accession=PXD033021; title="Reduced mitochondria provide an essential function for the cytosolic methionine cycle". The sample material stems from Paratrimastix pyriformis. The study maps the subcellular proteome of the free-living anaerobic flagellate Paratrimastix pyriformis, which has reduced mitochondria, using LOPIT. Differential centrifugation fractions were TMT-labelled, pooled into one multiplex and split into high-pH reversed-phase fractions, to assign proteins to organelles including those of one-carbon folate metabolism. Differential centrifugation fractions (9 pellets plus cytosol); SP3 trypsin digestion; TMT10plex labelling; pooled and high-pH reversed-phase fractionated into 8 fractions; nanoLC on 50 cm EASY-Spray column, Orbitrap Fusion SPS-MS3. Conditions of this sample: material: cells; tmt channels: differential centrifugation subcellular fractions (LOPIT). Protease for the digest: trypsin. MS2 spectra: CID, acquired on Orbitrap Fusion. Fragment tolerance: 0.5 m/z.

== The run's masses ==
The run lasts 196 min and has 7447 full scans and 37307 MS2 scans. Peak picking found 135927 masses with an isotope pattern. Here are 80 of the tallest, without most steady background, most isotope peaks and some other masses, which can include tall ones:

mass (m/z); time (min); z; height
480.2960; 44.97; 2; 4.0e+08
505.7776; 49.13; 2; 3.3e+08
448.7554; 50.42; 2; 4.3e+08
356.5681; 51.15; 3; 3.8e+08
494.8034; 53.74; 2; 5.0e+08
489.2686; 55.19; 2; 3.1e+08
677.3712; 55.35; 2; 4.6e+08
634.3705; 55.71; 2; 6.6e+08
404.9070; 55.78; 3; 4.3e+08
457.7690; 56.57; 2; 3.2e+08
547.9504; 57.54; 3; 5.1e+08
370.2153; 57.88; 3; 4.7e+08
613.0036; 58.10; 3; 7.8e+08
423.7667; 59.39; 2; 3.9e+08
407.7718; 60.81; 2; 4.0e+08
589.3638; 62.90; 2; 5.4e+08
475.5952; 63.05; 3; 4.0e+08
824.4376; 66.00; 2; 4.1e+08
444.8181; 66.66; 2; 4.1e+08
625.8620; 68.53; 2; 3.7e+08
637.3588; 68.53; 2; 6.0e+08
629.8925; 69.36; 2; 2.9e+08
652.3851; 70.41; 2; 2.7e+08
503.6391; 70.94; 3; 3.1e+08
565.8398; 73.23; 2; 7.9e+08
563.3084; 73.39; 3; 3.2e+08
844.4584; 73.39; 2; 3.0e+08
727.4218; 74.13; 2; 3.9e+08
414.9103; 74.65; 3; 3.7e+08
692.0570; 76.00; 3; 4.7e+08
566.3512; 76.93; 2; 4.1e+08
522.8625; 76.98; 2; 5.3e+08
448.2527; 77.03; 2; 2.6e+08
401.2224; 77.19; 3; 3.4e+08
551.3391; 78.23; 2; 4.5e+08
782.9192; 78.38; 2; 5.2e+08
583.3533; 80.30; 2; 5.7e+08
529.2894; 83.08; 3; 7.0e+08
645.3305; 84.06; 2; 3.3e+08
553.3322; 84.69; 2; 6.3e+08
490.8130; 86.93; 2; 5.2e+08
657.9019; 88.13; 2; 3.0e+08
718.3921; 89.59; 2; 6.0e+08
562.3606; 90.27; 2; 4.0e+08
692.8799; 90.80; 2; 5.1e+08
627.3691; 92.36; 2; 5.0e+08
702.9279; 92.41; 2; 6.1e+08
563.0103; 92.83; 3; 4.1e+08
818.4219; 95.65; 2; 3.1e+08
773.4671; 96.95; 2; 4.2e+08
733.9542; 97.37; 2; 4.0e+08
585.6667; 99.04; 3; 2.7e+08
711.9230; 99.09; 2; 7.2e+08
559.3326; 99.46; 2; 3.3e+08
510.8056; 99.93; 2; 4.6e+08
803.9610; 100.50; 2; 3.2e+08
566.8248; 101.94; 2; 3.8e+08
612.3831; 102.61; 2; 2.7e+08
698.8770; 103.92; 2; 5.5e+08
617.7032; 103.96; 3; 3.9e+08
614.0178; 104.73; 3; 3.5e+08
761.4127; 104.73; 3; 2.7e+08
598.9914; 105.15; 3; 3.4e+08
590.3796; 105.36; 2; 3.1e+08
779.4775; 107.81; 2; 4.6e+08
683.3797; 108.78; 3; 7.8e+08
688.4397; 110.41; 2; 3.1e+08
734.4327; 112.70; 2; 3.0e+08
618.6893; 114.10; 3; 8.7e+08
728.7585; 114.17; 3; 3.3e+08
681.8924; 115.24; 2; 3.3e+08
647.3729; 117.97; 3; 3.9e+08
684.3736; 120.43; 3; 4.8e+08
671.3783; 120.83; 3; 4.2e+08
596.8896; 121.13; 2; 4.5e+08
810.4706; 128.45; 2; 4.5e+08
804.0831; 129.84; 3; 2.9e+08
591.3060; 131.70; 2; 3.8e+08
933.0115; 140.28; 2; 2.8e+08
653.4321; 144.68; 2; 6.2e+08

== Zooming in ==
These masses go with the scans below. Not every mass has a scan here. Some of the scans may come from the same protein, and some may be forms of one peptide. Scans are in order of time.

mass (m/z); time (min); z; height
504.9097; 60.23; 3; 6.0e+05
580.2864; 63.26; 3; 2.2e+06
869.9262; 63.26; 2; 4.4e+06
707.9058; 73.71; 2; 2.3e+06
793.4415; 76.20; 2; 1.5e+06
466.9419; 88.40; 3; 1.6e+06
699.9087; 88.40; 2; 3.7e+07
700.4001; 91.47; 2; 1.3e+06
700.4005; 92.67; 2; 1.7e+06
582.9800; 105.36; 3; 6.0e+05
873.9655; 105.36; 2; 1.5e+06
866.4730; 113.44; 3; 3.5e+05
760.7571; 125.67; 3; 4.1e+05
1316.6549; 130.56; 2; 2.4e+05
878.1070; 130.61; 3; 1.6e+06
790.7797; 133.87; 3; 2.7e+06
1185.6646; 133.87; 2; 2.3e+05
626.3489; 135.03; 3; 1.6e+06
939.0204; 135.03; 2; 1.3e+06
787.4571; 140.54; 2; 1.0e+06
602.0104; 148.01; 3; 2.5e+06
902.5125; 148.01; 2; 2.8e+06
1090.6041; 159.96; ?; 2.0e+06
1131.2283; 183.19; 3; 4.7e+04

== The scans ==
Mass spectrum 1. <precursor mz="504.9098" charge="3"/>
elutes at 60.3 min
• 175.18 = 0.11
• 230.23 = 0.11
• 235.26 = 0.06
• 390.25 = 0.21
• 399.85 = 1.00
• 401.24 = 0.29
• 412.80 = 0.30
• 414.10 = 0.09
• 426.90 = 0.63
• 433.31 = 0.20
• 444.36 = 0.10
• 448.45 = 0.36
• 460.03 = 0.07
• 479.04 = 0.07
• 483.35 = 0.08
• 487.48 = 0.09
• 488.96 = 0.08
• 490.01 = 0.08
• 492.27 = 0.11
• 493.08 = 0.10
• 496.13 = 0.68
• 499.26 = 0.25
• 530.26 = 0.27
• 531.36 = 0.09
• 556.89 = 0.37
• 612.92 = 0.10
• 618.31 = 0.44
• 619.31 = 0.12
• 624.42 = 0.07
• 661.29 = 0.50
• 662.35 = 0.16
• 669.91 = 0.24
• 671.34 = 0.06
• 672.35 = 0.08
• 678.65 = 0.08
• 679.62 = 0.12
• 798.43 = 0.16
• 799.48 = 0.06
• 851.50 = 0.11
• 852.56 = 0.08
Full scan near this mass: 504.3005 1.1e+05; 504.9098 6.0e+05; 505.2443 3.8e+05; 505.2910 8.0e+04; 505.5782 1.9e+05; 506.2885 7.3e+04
Peak assignments: y1 175.18; b1 390.25; y6++ 399.85; y3 401.24; b5++ 426.90; y7++ 448.45; b6-H2O++ 483.35; b6++ 492.27; prec-H2O+++ 499.26; y4 530.26; y4 M+1 531.36; b7++ 556.89; b3 618.31; b3 M+1 619.31; y5 661.29; y5 M+1 662.35; b9++ 669.91; y6 798.43; y6 M+1 799.48
Match: [TMT6plex]-C[Carbamidomethyl]DLPHMEPER 99%
Source protein: Arf/Sar family (PAPYR_5737, A0ABQ8UMG8)

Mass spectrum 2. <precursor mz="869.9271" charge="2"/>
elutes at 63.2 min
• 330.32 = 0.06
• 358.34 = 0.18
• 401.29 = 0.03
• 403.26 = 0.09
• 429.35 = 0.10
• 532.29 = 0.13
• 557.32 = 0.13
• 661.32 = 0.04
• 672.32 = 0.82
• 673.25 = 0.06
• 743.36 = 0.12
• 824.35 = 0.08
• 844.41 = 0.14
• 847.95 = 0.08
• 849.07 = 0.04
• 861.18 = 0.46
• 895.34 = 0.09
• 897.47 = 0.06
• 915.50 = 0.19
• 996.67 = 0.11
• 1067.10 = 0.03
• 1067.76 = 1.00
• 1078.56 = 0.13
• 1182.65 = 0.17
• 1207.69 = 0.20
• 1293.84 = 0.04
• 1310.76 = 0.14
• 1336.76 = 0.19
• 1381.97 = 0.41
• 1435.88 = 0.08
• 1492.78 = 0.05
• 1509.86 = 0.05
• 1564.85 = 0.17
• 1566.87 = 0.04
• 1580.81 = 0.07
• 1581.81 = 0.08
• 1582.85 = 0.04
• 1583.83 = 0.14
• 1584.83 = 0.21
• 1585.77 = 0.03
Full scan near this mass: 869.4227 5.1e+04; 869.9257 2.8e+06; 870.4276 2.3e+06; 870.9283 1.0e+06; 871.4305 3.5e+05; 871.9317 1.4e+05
Peak assignments: a1 330.32; b1 358.34; a2 401.29; y3 403.26; b2 429.35; y4 532.29; b3 557.32; y5 661.32; b4 672.32; b4 M+1 673.25; b5 743.36; y6 824.35; b6 844.41; prec-H2O++ 861.18; y7 895.34; b7-H2O 897.47; b7 915.50; y8 996.67; y9 1067.76; b8 1078.56; y10 1182.65; b9 1207.69; y11 1310.76; b10 1336.76; y12 1381.97; b11 1435.88; b12 1564.85
Match: [TMT6plex]-QAQDATAYEQ[Deamidated]VER 99%
Source protein: 40S ribosomal protein S11 (PAPYR_2802, A0ABQ8UUB4)

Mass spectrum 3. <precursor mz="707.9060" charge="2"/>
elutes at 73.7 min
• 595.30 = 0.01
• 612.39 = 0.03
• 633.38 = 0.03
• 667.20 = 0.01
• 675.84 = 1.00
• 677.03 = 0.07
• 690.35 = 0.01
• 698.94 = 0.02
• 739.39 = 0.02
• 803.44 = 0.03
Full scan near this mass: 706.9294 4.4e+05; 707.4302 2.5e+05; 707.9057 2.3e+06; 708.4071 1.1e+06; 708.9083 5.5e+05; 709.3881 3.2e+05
Peak assignments: y5 612.39; b5 803.44
Match: [TMT6plex]-GM[Oxidation]QQIPVQIR 60%
Source protein: Uncharacterized protein (PAPYR_5337, A0ABQ8UHU9), if the peptide is right

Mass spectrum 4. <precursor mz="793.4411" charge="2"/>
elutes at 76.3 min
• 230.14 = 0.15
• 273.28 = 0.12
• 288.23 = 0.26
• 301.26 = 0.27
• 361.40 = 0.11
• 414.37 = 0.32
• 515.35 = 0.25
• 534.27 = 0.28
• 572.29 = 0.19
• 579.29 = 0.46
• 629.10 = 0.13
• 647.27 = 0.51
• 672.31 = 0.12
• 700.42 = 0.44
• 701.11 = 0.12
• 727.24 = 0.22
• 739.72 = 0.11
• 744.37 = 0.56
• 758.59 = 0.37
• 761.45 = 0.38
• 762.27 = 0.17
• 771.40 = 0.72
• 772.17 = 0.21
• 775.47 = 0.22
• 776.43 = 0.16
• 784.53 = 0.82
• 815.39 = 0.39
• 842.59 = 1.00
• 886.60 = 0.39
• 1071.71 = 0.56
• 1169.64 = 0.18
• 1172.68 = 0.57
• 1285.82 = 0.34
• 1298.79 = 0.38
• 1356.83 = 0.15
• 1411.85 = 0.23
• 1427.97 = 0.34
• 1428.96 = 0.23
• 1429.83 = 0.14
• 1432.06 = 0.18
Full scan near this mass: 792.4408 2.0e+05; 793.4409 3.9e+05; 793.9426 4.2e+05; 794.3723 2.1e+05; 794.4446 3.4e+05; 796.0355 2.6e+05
Peak assignments: a1 273.28; y2 288.23; b1 301.26; b2 414.37; b3 515.35; b4 572.29; y5 647.27; a5 672.31; b5 700.42; y6 744.37; b6 771.40; prec-H2O++ 784.53; y7 815.39; b7 842.59; y8 886.60; y10 1071.71; b10 1169.64; y11 1172.68; y12 1285.82; b11 1298.79; b12 1411.85
Match: [TMT6plex]-ALTGQAAPTEELR 99%
Source protein: Protein kinase domain-containing protein (PAPYR_3633, A0ABQ8UM37)

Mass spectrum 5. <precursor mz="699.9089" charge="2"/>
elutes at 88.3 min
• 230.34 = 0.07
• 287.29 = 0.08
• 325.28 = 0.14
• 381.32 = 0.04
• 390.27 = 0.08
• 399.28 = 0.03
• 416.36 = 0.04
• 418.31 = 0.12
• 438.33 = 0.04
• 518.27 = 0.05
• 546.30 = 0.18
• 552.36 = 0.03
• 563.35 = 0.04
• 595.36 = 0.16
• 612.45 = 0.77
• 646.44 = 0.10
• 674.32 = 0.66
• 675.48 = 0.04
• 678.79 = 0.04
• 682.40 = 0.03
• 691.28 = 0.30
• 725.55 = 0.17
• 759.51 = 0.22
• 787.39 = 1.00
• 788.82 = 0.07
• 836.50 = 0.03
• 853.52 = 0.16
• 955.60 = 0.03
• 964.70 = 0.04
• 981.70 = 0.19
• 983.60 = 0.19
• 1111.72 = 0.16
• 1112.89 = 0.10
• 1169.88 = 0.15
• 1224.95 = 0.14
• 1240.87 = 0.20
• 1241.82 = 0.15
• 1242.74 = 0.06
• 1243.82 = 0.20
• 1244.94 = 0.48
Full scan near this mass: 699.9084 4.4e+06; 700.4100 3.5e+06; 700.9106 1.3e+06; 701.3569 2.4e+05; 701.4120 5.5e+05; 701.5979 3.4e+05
Peak assignments: b1 287.29; a2 390.27; y3-NH3 399.28; y3 416.36; b2 418.31; a3 518.27; b3 546.30; y5-NH3 595.36; y5 612.45; a4 646.44; b4 674.32; b4 M+1 675.48; prec-H2O++ 691.28; y6 725.55; a5 759.51; b5 787.39; y7-NH3 836.50; y7 853.52; a7 955.60; y8-NH3 964.70; y8 981.70; b7 983.60; b8 1111.72; b8 M+1 1112.89; b9 1224.95
Match: [TMT6plex]-GMQQIPVQIR 99%
Source protein: Uncharacterized protein (PAPYR_5337, A0ABQ8UHU9)

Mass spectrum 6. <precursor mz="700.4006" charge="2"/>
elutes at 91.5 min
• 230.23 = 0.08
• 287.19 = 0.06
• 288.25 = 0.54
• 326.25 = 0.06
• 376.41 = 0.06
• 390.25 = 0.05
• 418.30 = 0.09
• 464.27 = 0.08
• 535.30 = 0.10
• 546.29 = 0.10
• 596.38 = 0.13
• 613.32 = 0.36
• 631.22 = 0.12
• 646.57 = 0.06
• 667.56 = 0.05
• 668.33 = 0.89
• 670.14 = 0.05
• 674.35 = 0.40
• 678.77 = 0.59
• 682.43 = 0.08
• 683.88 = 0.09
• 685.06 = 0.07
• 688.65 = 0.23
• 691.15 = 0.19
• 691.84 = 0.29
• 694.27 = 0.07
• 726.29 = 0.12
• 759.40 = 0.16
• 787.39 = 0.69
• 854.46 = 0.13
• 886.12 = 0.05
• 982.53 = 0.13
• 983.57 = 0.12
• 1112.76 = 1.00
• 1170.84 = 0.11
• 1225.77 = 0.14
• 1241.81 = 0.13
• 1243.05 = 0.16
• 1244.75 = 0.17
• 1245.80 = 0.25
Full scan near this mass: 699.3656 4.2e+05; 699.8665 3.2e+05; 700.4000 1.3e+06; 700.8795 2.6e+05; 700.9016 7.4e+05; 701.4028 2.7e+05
Against scan 5, this peptide measures about 0.98 Da heavier. Recurring here: scan 5's b1, b2, b3, b4, b5 and b7.
Peak assignments: b1 287.19; y2 288.25; a2 390.25; b2 418.30; b3 546.29; y5-NH3 596.38; y5 613.32; b4 674.35; prec-H2O++ 691.15; a5 759.40; b5 787.39; y7 854.46; y8 982.53; b7 983.57; b8 1112.76; b9 1225.77
Match: [TMT6plex]-GMQQIPVQ[Deamidated]IR 99%
Source protein: Uncharacterized protein (PAPYR_5337, A0ABQ8UHU9)

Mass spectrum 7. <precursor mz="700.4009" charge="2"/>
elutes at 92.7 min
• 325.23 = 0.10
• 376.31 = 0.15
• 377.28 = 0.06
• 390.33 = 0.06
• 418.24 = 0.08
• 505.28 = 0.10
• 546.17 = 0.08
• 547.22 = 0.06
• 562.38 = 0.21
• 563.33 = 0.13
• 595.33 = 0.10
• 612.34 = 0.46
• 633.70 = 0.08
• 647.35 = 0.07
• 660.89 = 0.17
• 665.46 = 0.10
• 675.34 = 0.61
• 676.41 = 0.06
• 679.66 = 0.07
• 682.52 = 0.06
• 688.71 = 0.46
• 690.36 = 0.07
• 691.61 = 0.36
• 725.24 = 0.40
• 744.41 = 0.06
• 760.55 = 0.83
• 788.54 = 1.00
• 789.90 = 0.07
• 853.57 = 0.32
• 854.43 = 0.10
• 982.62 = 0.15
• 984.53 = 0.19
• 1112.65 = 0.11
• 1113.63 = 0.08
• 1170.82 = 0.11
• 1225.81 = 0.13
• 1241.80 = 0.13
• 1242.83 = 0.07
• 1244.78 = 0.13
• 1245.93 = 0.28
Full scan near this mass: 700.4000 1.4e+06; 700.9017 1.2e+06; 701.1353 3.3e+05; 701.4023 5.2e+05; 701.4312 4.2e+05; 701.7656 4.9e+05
Same precursor as scan 6. A modification may sit on another residue here, which would move the fragments between the two sites. Recurring here: that scan's b2, b8, b9 and y8.
Peak assignments: a2 390.33; b2 418.24; y5-NH3 595.33; y5 612.34; a4 647.35; b4 675.34; b4 M+1 676.41; prec-H2O++ 691.61; b5 788.54; y7 853.57; y7 M+1 854.43; y8 982.62; b7 984.53; b8 1112.65; y9 1113.63; b9 1225.81
Match: [TMT6plex]-GMQ[Deamidated]QIPVQIR 60%; else [TMT6plex]-GMQQ[Deamidated]IPVQIR 35%
Too few site-determining ions to place the modification firmly.
Source protein: Uncharacterized protein (PAPYR_5337, A0ABQ8UHU9)

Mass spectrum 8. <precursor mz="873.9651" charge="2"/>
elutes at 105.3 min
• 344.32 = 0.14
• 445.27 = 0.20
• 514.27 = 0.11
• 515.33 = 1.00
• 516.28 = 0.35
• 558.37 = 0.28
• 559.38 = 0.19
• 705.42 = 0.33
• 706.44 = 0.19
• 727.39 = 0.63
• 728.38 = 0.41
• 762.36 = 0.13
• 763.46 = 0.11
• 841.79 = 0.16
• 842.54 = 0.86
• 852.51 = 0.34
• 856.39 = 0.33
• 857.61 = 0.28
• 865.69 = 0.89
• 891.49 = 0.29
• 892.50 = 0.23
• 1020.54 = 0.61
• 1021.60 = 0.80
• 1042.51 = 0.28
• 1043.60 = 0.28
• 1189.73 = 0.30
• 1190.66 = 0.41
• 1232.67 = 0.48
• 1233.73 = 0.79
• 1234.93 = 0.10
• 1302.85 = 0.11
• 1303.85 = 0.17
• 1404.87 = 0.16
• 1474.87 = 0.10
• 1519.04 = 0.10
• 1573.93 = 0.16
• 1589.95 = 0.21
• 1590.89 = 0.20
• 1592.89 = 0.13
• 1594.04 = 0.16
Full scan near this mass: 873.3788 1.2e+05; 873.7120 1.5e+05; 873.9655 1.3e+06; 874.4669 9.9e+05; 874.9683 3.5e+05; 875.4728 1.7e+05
Peak assignments: b1 344.32; b2 445.27; y4 515.33; y4 M+1 516.28; b3 558.37; b4 705.42; b4 M+1 706.44; y6 727.39; b5 762.36; y7 856.39; b6 891.49; b7 1020.54; y9 1042.51; y10 1189.73; b9 1232.67; y11 1302.85
Match: [TMT6plex]-NTLFGEEPDQIVR 99%
Source protein: intramembrane prenyl-peptidase Rce1 (PAPYR_3890, A0ABQ8UR61)

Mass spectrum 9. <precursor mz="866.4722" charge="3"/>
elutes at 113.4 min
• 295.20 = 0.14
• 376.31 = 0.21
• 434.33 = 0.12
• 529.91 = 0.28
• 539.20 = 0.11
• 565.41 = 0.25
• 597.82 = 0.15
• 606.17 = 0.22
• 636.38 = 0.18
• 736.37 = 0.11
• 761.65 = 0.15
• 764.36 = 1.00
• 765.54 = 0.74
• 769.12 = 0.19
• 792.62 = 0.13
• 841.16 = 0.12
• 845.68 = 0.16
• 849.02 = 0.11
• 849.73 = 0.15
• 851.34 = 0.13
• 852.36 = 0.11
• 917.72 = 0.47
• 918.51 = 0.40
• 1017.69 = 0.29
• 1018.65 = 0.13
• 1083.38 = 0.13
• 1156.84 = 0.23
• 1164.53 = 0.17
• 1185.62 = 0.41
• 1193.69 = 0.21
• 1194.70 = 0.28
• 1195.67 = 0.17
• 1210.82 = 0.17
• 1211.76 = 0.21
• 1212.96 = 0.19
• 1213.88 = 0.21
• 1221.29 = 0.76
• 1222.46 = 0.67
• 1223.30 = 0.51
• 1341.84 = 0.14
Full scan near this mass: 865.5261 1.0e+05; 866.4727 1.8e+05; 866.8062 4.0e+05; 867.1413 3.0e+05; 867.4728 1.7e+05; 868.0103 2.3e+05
Peak assignments: b2 434.33; b3 565.41; y10++ 606.17; b4 636.38; a5 736.37; y13++ 761.65; b5 764.36; b13++ 792.62; b14-H2O++ 849.02; y16++ 917.72; y10-NH3 1193.69; y10 1210.82
Match: [TMT6plex]-GFMAQPQSVVLPVMQQAQRPR 90%
Source protein: Uncharacterized protein (PAPYR_5337, A0ABQ8UHU9)

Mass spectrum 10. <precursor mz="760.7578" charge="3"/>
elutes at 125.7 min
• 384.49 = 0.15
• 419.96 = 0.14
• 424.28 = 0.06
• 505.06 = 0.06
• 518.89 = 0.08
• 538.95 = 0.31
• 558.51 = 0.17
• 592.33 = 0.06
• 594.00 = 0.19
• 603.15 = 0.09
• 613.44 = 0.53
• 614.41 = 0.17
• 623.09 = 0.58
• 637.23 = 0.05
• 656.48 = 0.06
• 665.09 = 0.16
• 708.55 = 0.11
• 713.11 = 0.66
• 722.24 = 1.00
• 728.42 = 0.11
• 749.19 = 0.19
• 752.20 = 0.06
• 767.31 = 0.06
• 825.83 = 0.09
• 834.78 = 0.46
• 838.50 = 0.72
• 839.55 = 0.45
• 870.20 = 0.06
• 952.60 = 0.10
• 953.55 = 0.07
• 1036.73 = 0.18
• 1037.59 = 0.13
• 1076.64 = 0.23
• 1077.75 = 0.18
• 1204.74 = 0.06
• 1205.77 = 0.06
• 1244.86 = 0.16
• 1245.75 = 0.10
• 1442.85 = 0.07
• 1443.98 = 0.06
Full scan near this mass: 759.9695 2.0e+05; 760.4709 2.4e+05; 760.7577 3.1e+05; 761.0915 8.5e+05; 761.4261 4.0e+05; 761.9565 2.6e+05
Peak assignments: b7++ 384.49; b8++ 419.96; b10++ 518.89; y10++ 538.95; b11-H2O++ 558.51; b12-H2O++ 594.00; b12++ 603.15; b5 613.44; b5 M+1 614.41; y12++ 623.09; y5 637.23; y6 708.55; y14-H2O++ 713.11; y14++ 722.24; b7 767.31; y17-H2O++ or y17-NH3++ 825.83; y17++ 834.78; b8 838.50; b8 M+1 839.55; y18++ 870.20; b10 1036.73; b10 M+1 1037.59; y10 1076.64; y10 M+1 1077.75; b12 1204.74; b12 M+1 1205.77; y12 1244.86; y12 M+1 1245.75; y14 1442.85; y14 M+1 1443.98
Match: [TMT6plex]-ALGAAPGAPTPAPGTLASFVER 90%
Source protein: UvrD-like helicase ATP-binding domain-containing protein (PAPYR_3651, A0ABQ8UM44)

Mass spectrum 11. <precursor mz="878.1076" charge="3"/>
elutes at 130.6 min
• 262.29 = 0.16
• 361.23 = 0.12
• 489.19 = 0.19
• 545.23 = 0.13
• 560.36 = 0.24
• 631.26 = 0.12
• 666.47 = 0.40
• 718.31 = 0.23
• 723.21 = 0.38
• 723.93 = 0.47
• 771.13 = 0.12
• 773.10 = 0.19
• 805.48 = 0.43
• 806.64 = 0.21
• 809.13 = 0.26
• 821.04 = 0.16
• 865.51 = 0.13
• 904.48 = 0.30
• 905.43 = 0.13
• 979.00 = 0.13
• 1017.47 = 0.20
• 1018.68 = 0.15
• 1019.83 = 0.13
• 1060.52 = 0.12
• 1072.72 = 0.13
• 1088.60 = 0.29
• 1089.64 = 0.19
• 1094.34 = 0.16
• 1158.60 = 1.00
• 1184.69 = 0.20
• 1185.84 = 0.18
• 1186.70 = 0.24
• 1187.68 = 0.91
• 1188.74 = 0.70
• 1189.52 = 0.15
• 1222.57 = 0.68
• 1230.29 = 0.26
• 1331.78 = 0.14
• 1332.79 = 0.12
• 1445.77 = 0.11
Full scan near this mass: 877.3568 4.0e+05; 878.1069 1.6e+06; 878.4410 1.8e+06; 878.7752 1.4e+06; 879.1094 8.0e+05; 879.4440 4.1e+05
Peak assignments: y2 262.29; y3 361.23; y4 489.19; y5 560.36; y6 631.26; y13++ 666.47; y7 718.31; y14++ 723.21; y15++ 773.10; y8 805.48; y8 M+1 806.64; y9 or b7 904.48; y19++ 979.00; b8 1017.47; y20++ or a9 1060.52; b20++ 1072.72; b9 1088.60; b9 M+1 1089.64; y22++ 1158.60; b10 1187.68; b10 M+1 1188.74; y23++ 1222.57; y13 1331.78; y13 M+1 1332.79; y14 1445.77
Match: [Acetyl]-M[Oxidation]QPVYQVIAVNPSQDVSSAAQVSR 99%
Source protein: Uncharacterized protein (PAPYR_5337, A0ABQ8UHU9)

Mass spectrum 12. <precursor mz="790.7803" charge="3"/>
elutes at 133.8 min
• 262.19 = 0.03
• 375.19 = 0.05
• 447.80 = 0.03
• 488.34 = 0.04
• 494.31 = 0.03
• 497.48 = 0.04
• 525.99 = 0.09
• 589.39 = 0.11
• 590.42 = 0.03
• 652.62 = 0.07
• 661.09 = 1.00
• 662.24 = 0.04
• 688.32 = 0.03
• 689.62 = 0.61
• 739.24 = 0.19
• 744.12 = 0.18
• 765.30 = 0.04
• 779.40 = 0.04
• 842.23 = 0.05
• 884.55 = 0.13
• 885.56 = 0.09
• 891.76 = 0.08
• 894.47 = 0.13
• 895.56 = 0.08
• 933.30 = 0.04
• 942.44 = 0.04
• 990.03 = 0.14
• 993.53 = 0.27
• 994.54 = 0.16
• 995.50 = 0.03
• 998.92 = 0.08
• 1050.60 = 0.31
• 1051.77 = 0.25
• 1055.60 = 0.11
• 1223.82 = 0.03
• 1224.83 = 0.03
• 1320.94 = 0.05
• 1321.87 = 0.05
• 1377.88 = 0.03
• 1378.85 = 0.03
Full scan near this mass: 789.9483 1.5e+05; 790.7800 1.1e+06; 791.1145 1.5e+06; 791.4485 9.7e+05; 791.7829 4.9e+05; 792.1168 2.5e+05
Peak assignments: y2 262.19; y3 375.19; b6++ 447.80; y4 488.34; b2 494.31; b8++ 525.99; y5 589.39; y5 M+1 590.42; y12++ 661.09; y6 688.32; y13++ 689.62; y14++ 739.24; b12++ 744.12; b14++ 842.23; y8 884.55; y8 M+1 885.56; b15++ 891.76; b6 894.47; b6 M+1 895.56; y19++ or b17-H2O++ 990.03; b7 993.53; b7 M+1 994.54; b17++ 998.92; b8 1050.60; b8 M+1 1051.77; y11 1223.82; y11 M+1 1224.83; y12 1320.94; y12 M+1 1321.87; y13 1377.88; y13 M+1 1378.85
Match: [TMT6plex]-YTGTLEVGPPQNPVVTIISR 99%
Source protein: EGF domain-specific O-linked N-acetylglucosamine transferase (PAPYR_4197, A0ABQ8UQH9)

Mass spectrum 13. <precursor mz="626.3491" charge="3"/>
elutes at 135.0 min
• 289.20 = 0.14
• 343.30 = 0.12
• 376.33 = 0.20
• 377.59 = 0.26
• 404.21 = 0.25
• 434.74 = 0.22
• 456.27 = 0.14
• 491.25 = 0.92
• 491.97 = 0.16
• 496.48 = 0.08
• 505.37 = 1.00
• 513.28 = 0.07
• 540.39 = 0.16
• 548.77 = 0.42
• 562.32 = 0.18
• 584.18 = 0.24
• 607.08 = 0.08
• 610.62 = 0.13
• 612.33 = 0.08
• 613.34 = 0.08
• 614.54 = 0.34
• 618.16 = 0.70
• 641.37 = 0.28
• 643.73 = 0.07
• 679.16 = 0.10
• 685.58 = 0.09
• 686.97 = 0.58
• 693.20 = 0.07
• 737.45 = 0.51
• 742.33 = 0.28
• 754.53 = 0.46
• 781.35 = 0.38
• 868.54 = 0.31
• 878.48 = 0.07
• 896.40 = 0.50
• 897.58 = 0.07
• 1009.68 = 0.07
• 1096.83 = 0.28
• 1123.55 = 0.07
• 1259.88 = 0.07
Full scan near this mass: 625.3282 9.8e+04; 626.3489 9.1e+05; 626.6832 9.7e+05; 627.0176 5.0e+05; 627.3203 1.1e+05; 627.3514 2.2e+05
Peak assignments: y2 289.20; b1 343.30; y3 404.21; b6++ 434.74; b2 456.27; b7++ 491.25; y8-H2O++ 496.48; y8++ or y4 505.37; b8++ 548.77; y9++ 562.32; b4 641.37; b10++ 686.97; b11++ 737.45; b5 754.53; y6 781.35; b6 868.54; y7-H2O 878.48; y7 896.40; y7 M+1 897.58; y8 1009.68; y9 1123.55; b9 1259.88
Match: [TMT6plex]-IIQGLNLDYITDNR 99%
Source protein: Arf/Sar family (PAPYR_5737, A0ABQ8UMG8)

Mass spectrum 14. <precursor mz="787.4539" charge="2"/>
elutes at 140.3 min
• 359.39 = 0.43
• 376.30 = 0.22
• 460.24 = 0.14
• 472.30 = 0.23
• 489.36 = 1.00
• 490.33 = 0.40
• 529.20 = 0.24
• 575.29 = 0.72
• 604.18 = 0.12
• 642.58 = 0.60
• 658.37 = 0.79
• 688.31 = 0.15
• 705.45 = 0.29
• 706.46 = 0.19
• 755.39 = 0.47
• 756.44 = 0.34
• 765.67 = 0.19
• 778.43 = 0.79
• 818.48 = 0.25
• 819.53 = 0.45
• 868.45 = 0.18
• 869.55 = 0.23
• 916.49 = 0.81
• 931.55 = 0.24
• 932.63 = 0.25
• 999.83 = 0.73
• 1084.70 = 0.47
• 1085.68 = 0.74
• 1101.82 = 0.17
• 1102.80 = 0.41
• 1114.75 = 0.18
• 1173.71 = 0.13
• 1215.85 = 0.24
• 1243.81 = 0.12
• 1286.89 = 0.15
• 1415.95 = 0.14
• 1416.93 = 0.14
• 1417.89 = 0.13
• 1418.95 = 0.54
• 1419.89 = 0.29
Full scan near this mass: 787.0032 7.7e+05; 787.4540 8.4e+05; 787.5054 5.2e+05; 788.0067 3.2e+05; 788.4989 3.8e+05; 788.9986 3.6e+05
Peak assignments: b2 460.24; y4 472.30; b3 575.29; y6 658.37; b4 688.31; prec-H2O++ 778.43; y8-H2O 868.45; y8-NH3 869.55; b6 916.49; y9 999.83; y10 1114.75; b9 1173.71; y11 1243.81
Match: [TMT6plex]-TEDLLDSVALLR 99%
Source protein: UvrD-like helicase ATP-binding domain-containing protein (PAPYR_3651, A0ABQ8UM44)

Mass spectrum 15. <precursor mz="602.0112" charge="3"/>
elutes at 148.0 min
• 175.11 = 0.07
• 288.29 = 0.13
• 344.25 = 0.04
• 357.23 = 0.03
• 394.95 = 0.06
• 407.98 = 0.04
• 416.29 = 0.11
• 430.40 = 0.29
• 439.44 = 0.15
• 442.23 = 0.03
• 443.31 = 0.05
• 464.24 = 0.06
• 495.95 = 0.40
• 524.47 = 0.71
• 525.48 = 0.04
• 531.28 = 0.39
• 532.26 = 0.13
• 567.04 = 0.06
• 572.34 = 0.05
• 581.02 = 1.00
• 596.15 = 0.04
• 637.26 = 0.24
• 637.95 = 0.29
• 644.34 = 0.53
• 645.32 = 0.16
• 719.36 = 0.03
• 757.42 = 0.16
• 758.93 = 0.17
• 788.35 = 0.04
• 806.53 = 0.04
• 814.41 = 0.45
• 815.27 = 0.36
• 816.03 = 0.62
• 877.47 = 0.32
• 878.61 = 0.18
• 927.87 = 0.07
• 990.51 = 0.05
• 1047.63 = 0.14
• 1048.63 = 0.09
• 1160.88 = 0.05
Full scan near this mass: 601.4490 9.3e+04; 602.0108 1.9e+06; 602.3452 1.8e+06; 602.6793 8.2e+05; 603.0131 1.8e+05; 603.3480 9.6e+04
Peak assignments: y1 175.11; y2 288.29; y7++ 407.98; y3 416.29; b6++ 439.44; y8++ 464.24; b7++ 495.95; b8++ 524.47; y4 531.28; y4 M+1 532.26; b3 572.34; b9++ 581.02; prec-H2O+++ 596.15; b10++ 637.26; y5 644.34; y5 M+1 645.32; b4 719.36; y6 757.42; b12++ 758.93; b5-H2O 788.35; y7 814.41; b6 877.47; b6 M+1 878.61; b7 990.51; b8 1047.63; b8 M+1 1048.63
Match: [TMT6plex]-QVDFSALGIIDQIR 99%
Source protein: EGF domain-specific O-linked N-acetylglucosamine transferase (PAPYR_4197, A0ABQ8UQH9)

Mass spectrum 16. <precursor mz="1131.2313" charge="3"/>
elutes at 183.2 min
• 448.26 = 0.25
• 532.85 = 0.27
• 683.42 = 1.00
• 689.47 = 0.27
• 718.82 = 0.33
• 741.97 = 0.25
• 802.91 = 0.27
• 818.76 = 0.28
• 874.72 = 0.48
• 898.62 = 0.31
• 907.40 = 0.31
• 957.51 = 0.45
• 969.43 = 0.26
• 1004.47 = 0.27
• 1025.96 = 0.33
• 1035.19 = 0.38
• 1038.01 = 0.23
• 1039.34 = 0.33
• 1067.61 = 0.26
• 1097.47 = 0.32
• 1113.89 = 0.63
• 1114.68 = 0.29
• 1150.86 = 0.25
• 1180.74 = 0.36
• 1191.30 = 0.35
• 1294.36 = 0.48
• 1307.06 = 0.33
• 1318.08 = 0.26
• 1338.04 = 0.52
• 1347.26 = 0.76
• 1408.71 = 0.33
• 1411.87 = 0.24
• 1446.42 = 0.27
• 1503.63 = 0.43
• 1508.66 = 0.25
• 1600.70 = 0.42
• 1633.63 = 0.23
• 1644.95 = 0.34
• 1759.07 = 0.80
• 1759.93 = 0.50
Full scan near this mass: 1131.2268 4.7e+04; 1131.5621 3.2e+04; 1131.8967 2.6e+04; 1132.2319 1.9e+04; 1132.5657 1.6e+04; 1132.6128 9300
Peak assignments: y3 448.26; y5 689.47; y14++ 874.72; b9 1180.74; y10 1294.36; y22-NH3++ or y22-H2O++ 1318.08; b23++ 1408.71; y26-H2O++ 1508.66; y13 1633.63; b13 1644.95; b14 1759.07; b14 M+1 1759.93
Match: [TMT6plex]-QVVALLDLVDDYANPIEC[Carbamidomethyl]SDDQLQSWR 60%
Source protein: Protein kinase domain-containing protein (PAPYR_3633, A0ABQ8UM37), if the peptide is right

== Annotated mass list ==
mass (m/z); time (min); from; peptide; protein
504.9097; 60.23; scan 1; [TMT6plex]-C[Carbamidomethyl]DLPHMEPER; Arf/Sar family (A0ABQ8UMG8)
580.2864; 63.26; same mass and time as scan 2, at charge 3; [TMT6plex]-QAQDATAYEQ[Deamidated]VER; 40S ribosomal protein S11 (A0ABQ8UUB4)
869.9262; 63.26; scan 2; [TMT6plex]-QAQDATAYEQ[Deamidated]VER; 40S ribosomal protein S11 (A0ABQ8UUB4)
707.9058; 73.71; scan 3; [TMT6plex]-GM[Oxidation]QQIPVQIR (uncertain); Uncharacterized protein (A0ABQ8UHU9), if the peptide is right
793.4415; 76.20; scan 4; [TMT6plex]-ALTGQAAPTEELR; Protein kinase domain-containing protein (A0ABQ8UM37)
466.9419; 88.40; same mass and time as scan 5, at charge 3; [TMT6plex]-GMQQIPVQIR; Uncharacterized protein (A0ABQ8UHU9)
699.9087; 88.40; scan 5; [TMT6plex]-GMQQIPVQIR; Uncharacterized protein (A0ABQ8UHU9)
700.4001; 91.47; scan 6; [TMT6plex]-GMQQIPVQ[Deamidated]IR; Uncharacterized protein (A0ABQ8UHU9)
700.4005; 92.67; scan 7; [TMT6plex]-GMQ[Deamidated]QIPVQIR (site uncertain); Uncharacterized protein (A0ABQ8UHU9)
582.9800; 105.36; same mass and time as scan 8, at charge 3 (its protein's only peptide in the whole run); [TMT6plex]-NTLFGEEPDQIVR; intramembrane prenyl-peptidase Rce1 (A0ABQ8UR61) (rests on one peptide)
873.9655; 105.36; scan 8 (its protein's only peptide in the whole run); [TMT6plex]-NTLFGEEPDQIVR; intramembrane prenyl-peptidase Rce1 (A0ABQ8UR61) (rests on one peptide)
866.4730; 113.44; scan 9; [TMT6plex]-GFMAQPQSVVLPVMQQAQRPR; Uncharacterized protein (A0ABQ8UHU9)
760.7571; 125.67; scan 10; [TMT6plex]-ALGAAPGAPTPAPGTLASFVER; UvrD-like helicase ATP-binding domain-containing protein (A0ABQ8UM44)
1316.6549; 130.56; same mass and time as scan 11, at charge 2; [Acetyl]-M[Oxidation]QPVYQVIAVNPSQDVSSAAQVSR; Uncharacterized protein (A0ABQ8UHU9)
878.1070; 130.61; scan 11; [Acetyl]-M[Oxidation]QPVYQVIAVNPSQDVSSAAQVSR; Uncharacterized protein (A0ABQ8UHU9)
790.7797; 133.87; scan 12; [TMT6plex]-YTGTLEVGPPQNPVVTIISR; EGF domain-specific O-linked N-acetylglucosamine transferase (A0ABQ8UQH9)
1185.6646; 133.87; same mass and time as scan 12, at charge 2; [TMT6plex]-YTGTLEVGPPQNPVVTIISR; EGF domain-specific O-linked N-acetylglucosamine transferase (A0ABQ8UQH9)
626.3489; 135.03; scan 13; [TMT6plex]-IIQGLNLDYITDNR; Arf/Sar family (A0ABQ8UMG8)
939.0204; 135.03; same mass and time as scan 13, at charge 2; [TMT6plex]-IIQGLNLDYITDNR; Arf/Sar family (A0ABQ8UMG8)
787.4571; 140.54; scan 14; [TMT6plex]-TEDLLDSVALLR; UvrD-like helicase ATP-binding domain-containing protein (A0ABQ8UM44)
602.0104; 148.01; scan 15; [TMT6plex]-QVDFSALGIIDQIR; EGF domain-specific O-linked N-acetylglucosamine transferase (A0ABQ8UQH9)
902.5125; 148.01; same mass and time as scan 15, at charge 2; [TMT6plex]-QVDFSALGIIDQIR; EGF domain-specific O-linked N-acetylglucosamine transferase (A0ABQ8UQH9)
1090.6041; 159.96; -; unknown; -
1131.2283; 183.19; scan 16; [TMT6plex]-QVVALLDLVDDYANPIEC[Carbamidomethyl]SDDQLQSWR (uncertain); Protein kinase domain-containing protein (A0ABQ8UM37), if the peptide is right

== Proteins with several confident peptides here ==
- Scans 1 and 13: 2 peptides of Arf/Sar family (PAPYR_5737, A0ABQ8UMG8). These scans cover residues 128-151 of its 178 residues.
- Scans 5, 6, 7, 9 and 11: 3 peptides of Uncharacterized protein (PAPYR_5337, A0ABQ8UHU9). These scans cover residues 1-24, 40-49 and 168-188 of its 212 residues. Scan 3 may belong here too.
- Scans 10 and 14: 2 peptides of UvrD-like helicase ATP-binding domain-containing protein (PAPYR_3651, A0ABQ8UM44). These scans cover residues 1816-1837 and 2512-2523 of its 2798 residues.
- Scans 12 and 15: 2 peptides of EGF domain-specific O-linked N-acetylglucosamine transferase (PAPYR_4197, A0ABQ8UQH9). These scans cover residues 422-441 and 473-486 of its 601 residues.